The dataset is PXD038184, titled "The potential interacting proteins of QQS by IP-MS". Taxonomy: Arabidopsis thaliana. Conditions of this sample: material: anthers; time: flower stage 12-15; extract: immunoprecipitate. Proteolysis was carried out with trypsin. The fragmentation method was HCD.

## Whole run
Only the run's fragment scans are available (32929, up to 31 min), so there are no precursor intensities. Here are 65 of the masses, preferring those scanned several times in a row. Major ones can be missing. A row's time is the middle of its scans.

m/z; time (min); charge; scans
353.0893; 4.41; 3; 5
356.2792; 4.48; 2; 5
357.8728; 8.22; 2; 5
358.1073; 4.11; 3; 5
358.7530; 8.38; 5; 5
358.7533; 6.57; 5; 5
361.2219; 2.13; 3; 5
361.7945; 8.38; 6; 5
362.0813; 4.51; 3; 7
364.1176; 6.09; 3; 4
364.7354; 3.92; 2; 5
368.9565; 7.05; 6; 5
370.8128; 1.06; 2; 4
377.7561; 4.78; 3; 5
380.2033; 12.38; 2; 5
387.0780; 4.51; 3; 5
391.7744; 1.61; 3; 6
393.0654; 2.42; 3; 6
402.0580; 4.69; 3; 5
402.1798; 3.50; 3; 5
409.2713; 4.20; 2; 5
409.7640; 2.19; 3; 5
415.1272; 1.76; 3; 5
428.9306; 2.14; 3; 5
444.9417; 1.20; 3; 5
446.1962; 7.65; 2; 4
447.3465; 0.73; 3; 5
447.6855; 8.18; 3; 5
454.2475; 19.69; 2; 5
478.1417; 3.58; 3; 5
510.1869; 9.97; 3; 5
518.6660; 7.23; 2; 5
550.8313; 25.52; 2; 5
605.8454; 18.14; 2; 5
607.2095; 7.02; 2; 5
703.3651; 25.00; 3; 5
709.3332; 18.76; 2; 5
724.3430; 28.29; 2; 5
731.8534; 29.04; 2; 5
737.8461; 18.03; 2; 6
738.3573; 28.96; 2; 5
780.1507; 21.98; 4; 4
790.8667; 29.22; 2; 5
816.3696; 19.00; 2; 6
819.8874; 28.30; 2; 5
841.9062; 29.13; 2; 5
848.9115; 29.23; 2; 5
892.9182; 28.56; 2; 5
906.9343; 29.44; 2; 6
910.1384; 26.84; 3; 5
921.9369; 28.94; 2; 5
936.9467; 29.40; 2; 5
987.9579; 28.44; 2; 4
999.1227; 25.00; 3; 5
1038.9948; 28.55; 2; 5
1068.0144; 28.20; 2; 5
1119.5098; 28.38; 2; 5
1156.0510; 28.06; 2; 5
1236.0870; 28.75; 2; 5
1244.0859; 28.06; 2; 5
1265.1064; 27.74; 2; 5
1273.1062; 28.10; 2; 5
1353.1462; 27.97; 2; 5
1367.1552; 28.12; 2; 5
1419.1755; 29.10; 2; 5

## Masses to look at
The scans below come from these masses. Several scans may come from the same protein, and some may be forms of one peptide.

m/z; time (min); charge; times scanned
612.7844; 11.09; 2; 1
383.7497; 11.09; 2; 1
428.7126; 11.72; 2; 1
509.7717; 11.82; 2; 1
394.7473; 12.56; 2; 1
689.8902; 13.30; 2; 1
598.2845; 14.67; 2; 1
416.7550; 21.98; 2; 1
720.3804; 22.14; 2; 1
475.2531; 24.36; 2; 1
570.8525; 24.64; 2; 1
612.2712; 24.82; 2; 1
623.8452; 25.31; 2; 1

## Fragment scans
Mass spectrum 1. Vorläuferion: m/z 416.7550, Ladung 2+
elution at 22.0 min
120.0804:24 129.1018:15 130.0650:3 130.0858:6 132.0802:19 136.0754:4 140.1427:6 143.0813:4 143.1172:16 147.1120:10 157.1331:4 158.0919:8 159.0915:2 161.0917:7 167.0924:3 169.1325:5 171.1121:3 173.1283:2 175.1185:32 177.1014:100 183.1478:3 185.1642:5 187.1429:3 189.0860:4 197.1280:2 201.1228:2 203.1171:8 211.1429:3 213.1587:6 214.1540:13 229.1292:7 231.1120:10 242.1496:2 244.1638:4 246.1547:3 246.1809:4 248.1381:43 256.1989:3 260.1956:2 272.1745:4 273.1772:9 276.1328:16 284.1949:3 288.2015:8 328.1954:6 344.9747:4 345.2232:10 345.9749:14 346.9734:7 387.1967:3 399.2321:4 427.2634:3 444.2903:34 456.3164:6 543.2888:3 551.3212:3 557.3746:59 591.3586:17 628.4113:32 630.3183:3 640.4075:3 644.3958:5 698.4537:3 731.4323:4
Candidate: QLFVVAR [confident, 99%]
Protein: Allyl alcohol dehydrogenase, putative (At1g26320, Q9C677)
Peaks accounted for:
120.0804,imm(F)
158.0919,y1-NH3
175.1185,y1
214.1540,a2
229.1292,y2-NH3
242.1496,b2
246.1547,y2
328.1954,y3-NH3
345.2232,y3
427.2634,y4-NH3
444.2903,y4
591.3586,y5

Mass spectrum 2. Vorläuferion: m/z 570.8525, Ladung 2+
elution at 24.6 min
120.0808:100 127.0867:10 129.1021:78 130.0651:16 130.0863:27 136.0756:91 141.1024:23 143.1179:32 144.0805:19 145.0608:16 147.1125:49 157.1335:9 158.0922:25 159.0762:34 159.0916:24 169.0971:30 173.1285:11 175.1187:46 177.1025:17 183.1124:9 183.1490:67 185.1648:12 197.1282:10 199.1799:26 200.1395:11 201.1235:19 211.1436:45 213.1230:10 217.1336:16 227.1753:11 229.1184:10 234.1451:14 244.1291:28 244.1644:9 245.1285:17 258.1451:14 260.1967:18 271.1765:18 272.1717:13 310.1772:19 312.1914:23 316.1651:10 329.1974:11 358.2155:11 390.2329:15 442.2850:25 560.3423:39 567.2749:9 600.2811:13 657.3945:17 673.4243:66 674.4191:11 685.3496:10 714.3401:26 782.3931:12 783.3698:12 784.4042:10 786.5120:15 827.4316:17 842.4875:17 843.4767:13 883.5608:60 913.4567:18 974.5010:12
Candidate: TGVPIIGLGVSK [confident, 99%]
Protein: Allyl alcohol dehydrogenase, putative (At1g26320, Q9C677)
Peaks accounted for:
129.1021,y1-H2O
130.0863,y1-NH3
147.1125,y1
159.0762,b2
234.1451,y2
244.1291,GVS internal
258.1451,b3
390.2329,y4
442.2850,y9++
560.3423,y6
673.4243,y7
786.5120,y8
883.5608,y9

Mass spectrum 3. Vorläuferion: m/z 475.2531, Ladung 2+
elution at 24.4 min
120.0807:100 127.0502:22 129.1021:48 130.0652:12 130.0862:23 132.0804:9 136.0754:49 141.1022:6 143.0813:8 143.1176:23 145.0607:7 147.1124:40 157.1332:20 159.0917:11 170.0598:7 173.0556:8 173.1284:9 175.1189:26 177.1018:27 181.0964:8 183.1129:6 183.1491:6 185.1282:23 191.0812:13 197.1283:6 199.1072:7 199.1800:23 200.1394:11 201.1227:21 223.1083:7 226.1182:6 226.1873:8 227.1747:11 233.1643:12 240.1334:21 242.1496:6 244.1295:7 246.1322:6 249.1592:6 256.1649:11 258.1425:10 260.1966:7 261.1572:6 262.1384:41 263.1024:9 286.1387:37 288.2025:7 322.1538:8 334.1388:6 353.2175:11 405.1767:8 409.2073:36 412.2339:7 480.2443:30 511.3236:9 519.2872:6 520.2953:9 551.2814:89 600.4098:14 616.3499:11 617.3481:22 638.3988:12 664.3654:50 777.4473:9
Candidate: GDLLAAFDK [confident, 99%]
Protein: NQR (AXX17_At1g43850, A0A178W512)
Peaks accounted for:
120.0807,imm(F)
129.1021,y1-H2O
130.0862,y1-NH3
143.0813,AA internal
145.0607,a2
147.1124,y1
157.1332,LA-CO internal
173.0556,b2
185.1282,LA internal
199.1800,LL-CO internal
227.1747,LL internal
244.1295,y2-H2O
256.1649,LAA internal
258.1425,a3
262.1384,y2
263.1024,FD internal
286.1387,b3
334.1388,AFD internal
405.1767,AAFD internal
409.2073,y3
480.2443,y4
551.2814,y5
664.3654,y6
777.4473,y7

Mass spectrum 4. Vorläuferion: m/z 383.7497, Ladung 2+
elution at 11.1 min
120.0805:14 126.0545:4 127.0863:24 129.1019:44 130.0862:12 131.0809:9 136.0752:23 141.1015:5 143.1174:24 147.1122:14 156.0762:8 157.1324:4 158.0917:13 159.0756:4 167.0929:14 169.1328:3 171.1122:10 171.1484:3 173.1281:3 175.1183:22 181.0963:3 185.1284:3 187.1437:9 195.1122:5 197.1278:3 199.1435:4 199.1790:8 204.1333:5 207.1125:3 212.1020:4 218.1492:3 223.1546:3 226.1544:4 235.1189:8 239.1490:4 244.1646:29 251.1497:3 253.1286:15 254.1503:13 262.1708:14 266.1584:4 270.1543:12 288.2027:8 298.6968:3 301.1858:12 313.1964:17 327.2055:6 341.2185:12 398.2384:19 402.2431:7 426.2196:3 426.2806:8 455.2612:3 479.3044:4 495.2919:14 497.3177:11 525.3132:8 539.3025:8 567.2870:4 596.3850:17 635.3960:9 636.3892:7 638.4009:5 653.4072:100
Candidate: LGVRPPK [confident, 99%]
Protein: 26S proteasome regulatory subunit 6A homolog A (RPT5A, Q9SEI2)
Peaks accounted for:
129.1019,y1-H2O
130.0862,y1-NH3
143.1174,a2
147.1122,y1
171.1122,b2
226.1544,y2-H2O
244.1646,y2
262.1708,b5++
298.6968,y5++
313.1964,GVR internal
327.2055,y6++
341.2185,y3
426.2806,b4
479.3044,y4-H2O
497.3177,y4
596.3850,y5
653.4072,y6

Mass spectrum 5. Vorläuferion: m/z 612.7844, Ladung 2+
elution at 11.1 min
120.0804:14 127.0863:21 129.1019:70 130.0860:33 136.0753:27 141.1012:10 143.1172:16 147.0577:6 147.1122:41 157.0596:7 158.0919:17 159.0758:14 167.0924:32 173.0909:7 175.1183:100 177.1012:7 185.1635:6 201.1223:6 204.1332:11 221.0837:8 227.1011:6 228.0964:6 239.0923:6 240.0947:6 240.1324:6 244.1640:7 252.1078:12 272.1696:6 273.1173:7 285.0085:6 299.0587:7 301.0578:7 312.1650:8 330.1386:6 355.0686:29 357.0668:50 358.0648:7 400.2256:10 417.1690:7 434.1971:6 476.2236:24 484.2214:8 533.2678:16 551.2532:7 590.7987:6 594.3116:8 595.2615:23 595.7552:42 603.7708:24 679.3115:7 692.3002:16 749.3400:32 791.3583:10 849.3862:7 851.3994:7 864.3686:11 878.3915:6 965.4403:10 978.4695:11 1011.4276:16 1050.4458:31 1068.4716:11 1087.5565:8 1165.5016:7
Candidate: [Carbamidomethyl]-RFDSEVSGDR [likely, 70%]
Protein: 26S proteasome regulatory subunit 6A homolog A (RPT5A, Q9SEI2) (or a close relative), if the peptide is right
Peaks accounted for:
120.0804,imm(F)
158.0919,y1-NH3
175.1183,y1
273.1173,y2-NH3
330.1386,y3-NH3
417.1690,y4-NH3
434.1971,y4
476.2236,b3
533.2678,y5
603.7708,precursor-H2O++
692.3002,b5
749.3400,y7
791.3583,b6
864.3686,y8
878.3915,b7
1011.4276,y9
1050.4458,b9

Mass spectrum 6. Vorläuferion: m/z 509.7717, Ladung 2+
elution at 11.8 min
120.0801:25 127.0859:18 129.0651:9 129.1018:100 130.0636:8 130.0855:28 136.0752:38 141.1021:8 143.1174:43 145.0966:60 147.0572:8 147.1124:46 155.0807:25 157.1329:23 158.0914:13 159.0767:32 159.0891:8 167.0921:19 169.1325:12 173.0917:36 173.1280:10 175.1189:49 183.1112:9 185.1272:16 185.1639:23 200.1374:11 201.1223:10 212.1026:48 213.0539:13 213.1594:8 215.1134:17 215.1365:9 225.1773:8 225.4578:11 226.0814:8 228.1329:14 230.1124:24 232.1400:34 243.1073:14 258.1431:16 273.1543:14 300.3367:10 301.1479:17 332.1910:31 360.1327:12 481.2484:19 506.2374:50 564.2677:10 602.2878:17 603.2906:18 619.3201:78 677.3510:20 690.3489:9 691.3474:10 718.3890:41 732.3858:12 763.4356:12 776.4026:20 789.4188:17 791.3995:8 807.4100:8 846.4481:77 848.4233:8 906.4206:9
Candidate: ATGAVLC[Propionamide]GQK [probable, 90%]
Protein: F9L1.8 protein (FNRL, Q9XI55)
Peaks accounted for:
129.0651,GA internal
129.1018,y1-H2O
130.0855,y1-NH3
145.0966,a2
147.1124,y1
155.0807,b2-H2O
159.0767,TG internal
173.0917,b2
185.1639,VL-CO internal
212.1026,b3-H2O
213.1594,VL internal
228.1329,GAV internal
230.1124,b3
258.1431,y2-NH3
273.1543,a4
301.1479,b4
332.1910,y3
360.1327,C[Propionamide]GQ internal
506.2374,y4
602.2878,y5-NH3
619.3201,y5
718.3890,y6
789.4188,y7
846.4481,y8

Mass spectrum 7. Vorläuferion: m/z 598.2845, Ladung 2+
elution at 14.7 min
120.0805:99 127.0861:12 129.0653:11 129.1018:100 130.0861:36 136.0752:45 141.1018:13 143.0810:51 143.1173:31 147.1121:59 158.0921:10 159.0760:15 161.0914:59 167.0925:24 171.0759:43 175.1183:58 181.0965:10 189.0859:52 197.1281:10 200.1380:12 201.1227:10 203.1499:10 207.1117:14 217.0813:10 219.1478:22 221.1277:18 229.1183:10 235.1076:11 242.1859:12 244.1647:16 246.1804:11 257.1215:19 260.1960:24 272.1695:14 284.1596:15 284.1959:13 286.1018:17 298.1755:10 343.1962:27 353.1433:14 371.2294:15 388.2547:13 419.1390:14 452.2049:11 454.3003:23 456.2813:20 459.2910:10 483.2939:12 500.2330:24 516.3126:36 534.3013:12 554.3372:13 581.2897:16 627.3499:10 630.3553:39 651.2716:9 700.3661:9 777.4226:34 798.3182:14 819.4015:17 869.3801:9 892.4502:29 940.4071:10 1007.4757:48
Candidate: STDDFNGAQLK [confident, 99%]
Protein: 26S proteasome regulatory subunit 6A homolog A (RPT5A, Q9SEI2) (or a close relative)
Peaks accounted for:
120.0805,imm(F)
129.0653,GA internal
129.1018,y1-H2O
130.0861,y1-NH3
147.1121,y1
161.0914,a2
171.0759,b2-H2O
189.0859,b2
217.0813,TD internal
242.1859,y2-H2O
257.1215,GAQ internal
260.1960,y2
286.1018,b3-H2O
371.2294,y3-NH3
388.2547,y3
419.1390,b4
459.2910,y4
516.3126,y5
630.3553,y6
777.4226,y7
892.4502,y8
1007.4757,y9

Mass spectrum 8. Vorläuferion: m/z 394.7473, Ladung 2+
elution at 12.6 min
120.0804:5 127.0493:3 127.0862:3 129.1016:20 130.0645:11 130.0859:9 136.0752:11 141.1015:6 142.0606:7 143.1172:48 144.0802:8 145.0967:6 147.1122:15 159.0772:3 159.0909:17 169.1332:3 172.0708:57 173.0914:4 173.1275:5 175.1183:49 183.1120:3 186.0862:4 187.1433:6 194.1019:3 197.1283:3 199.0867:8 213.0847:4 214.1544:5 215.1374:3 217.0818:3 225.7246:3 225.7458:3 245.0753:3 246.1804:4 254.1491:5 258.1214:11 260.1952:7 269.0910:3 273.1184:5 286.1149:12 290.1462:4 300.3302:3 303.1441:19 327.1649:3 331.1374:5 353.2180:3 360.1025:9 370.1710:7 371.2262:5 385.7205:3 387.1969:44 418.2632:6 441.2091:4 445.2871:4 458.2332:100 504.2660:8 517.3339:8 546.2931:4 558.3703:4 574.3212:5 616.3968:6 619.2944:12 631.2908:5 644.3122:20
Candidate: ATVVTAVK [probable, 90%]
Protein: Cullin-associated NEDD8-dissociated protein 1 (CAND1, Q8L5Y6)
Peaks accounted for:
129.1016,y1-H2O
130.0859,y1-NH3
145.0967,a2
147.1122,y1
173.0914,b2
246.1804,y2
254.1491,b3-H2O
353.2180,b4-H2O
371.2262,b4
418.2632,y4
517.3339,y5
616.3968,y6

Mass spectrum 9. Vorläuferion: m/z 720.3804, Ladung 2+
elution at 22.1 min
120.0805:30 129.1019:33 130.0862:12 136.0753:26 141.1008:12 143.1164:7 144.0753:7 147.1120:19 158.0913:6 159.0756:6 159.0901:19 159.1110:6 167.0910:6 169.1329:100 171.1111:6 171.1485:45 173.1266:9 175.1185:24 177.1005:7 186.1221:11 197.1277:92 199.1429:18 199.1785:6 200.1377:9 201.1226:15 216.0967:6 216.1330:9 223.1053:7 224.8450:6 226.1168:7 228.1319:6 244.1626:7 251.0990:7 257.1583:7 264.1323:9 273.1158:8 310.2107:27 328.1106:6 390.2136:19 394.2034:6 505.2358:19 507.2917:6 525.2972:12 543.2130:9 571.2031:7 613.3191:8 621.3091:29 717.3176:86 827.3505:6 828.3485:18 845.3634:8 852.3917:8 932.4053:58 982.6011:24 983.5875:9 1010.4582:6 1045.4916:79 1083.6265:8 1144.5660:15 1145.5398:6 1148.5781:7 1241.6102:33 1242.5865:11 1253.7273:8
Candidate: VVPVLSQPDDGWK [confident, 99%]
Protein: F9L1.8 protein (FNRL, Q9XI55)
Peaks accounted for:
129.1019,y1-H2O
130.0862,y1-NH3
147.1120,y1
159.0901,imm(W)
169.1329,VP-CO internal
171.1485,a2
173.1266,LS-CO internal
197.1277,VP internal
199.1429,b2
201.1226,LS internal
216.0967,SQ internal
226.1168,QP internal
310.2107,PVL internal
328.1106,PDD internal
390.2136,y3
505.2358,y4
525.2972,PVLSQ internal
621.3091,y11++
717.3176,y6
828.3485,y7-NH3
932.4053,y8
1045.4916,y9
1144.5660,y10
1241.6102,y11

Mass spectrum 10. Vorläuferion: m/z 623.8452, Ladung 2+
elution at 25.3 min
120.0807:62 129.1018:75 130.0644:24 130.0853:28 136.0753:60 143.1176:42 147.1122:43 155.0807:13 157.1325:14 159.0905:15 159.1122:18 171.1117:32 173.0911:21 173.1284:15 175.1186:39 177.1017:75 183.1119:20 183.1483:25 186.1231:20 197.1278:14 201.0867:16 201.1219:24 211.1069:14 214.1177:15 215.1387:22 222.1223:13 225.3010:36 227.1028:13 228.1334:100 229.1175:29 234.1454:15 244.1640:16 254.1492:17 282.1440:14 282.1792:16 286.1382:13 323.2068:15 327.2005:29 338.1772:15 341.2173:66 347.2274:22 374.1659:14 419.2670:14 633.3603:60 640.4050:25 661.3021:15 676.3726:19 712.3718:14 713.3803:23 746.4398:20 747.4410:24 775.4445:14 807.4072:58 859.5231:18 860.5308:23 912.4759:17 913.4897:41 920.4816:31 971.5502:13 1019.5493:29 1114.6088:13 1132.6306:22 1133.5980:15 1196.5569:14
Candidate: INVLC[Propionamide]PEFIK [probable, 90%]
Protein: NQR (AXX17_At1g43850, A0A178W512)
Peaks accounted for:
120.0807,imm(F)
129.1018,y1-H2O
130.0853,y1-NH3
147.1122,y1
211.1069,b2-NH3
228.1334,b2
327.2005,b3
633.3603,y5
807.4072,y6
920.4816,y7
1019.5493,y8
1133.5980,y9

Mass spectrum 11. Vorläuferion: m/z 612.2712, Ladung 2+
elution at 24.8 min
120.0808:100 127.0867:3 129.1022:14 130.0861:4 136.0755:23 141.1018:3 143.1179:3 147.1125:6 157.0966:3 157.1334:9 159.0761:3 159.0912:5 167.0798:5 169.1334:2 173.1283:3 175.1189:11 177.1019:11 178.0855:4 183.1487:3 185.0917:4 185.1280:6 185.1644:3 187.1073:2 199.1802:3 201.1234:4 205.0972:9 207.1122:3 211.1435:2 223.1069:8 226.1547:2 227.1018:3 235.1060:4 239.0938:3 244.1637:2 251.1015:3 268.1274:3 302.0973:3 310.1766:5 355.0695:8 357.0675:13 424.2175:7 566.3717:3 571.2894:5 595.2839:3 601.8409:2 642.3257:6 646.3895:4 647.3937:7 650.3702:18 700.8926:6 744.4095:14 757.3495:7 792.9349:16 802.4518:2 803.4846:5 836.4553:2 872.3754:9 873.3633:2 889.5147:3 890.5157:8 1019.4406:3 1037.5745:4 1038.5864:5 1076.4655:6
Candidate: FGFDDAFNYK [confident, 99%]
Protein: Allyl alcohol dehydrogenase, putative (At1g26320, Q9C677) (or a close relative)
Peaks accounted for:
120.0808,imm(F)
129.1022,y1-H2O
130.0861,y1-NH3
136.0755,imm(Y)
147.1125,y1
177.1019,a2
205.0972,b2
302.0973,DDA internal
310.1766,y2
424.2175,y3
571.2894,y4
642.3257,y5
757.3495,y6
872.3754,y7
1019.4406,y8
1076.4655,y9

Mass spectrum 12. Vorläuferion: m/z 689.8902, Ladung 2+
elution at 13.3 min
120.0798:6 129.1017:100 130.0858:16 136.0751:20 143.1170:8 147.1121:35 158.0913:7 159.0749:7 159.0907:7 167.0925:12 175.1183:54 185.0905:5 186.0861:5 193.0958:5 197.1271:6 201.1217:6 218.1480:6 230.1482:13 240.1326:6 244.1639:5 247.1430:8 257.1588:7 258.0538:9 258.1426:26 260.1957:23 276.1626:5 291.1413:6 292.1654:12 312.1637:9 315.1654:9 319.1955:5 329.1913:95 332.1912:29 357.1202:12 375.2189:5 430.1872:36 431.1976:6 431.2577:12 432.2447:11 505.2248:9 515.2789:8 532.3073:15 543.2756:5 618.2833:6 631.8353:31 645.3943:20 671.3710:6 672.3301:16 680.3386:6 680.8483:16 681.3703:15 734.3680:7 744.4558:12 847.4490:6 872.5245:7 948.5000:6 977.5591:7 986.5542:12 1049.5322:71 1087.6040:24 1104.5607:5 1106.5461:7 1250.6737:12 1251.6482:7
Candidate: KYTNQVLTVGQK [confident, 99%]
Protein: Vesicle-fusing ATPase (NSF, Q9M0Y8)
Peaks accounted for:
129.1017,y1-H2O
130.0858,y1-NH3
136.0751,imm(Y)
147.1121,y1
257.1588,y2-H2O
258.1426,y2-NH3
292.1654,b2
315.1654,y3-NH3
332.1912,y3
431.2577,y4
515.2789,y5-NH3
532.3073,y5
618.2833,b5-NH3
645.3943,y6
681.3703,precursor-NH3++
744.4558,y7
872.5245,y8
948.5000,b8
986.5542,y9
1087.6040,y10
1250.6737,y11

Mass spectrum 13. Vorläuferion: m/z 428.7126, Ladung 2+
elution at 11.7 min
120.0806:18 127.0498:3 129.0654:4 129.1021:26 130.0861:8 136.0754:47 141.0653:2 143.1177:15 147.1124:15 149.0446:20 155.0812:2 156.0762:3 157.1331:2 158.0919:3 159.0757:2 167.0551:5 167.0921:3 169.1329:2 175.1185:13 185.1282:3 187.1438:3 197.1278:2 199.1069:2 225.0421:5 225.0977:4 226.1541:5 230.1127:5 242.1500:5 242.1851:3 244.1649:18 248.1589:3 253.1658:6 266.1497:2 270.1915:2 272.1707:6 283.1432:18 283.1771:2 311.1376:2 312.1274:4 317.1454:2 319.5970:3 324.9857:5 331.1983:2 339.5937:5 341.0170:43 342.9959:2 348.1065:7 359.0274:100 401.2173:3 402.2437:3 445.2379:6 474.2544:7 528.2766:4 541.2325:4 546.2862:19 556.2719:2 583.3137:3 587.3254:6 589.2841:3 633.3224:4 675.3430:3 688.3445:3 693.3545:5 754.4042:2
Candidate: YFTGGSPK [confident, 99%]
Protein: NQR (AXX17_At1g43850, A0A178W512)
Peaks accounted for:
120.0806,imm(F)
129.1021,y1-H2O
130.0861,y1-NH3
136.0754,imm(Y)
147.1124,y1
226.1541,y2-H2O
244.1649,y2
283.1432,a2
311.1376,b2
331.1983,y3
445.2379,y5
528.2766,y6-H2O
546.2862,y6
675.3430,y7-H2O
693.3545,y7

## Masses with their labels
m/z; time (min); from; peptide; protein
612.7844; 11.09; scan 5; [Carbamidomethyl]-RFDSEVSGDR (uncertain); RPT5A (or a close relative), if the peptide is right
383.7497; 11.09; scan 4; LGVRPPK; RPT5A
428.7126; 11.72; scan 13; YFTGGSPK; NQR (A0A178W512)
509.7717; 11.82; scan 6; ATGAVLC[Propionamide]GQK; FNRL
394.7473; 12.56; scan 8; ATVVTAVK; CAND1
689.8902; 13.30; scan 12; KYTNQVLTVGQK; NSF
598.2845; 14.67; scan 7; STDDFNGAQLK; RPT5A (or a close relative)
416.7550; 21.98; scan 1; QLFVVAR; Allyl alcohol dehydrogenase, putative (Q9C677)
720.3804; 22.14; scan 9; VVPVLSQPDDGWK; FNRL
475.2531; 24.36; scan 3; GDLLAAFDK; NQR (A0A178W512)
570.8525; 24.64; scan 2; TGVPIIGLGVSK; Allyl alcohol dehydrogenase, putative (Q9C677)
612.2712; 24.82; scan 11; FGFDDAFNYK; Allyl alcohol dehydrogenase, putative (Q9C677) (or a close relative)
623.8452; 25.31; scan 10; INVLC[Propionamide]PEFIK; NQR (A0A178W512)

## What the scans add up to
- Scans 1, 2 and 11: 3 peptides of Allyl alcohol dehydrogenase, putative (At1g26320, Q9C677). These scans cover residues 80-91, 206-215 and 344-350 of its 351 residues. 1 of the peptides could also come from a close relative.
- Scans 3, 10 and 13: 3 peptides of NQR (AXX17_At1g43850, A0A178W512). These scans cover residues 77-85, 192-201 and 340-347 of its 629 residues.
- Scans 4 and 7: 2 peptides of 26S proteasome regulatory subunit 6A homolog A (RPT5A, Q9SEI2). These scans cover residues 200-206 and 372-382 of its 424 residues. 1 of the peptides could also come from a close relative. Scan 5 may belong here too.
- Scans 6 and 9: 2 peptides of F9L1.8 protein (FNRL, Q9XI55). These scans cover residues 229-241 and 262-271 of its 295 residues.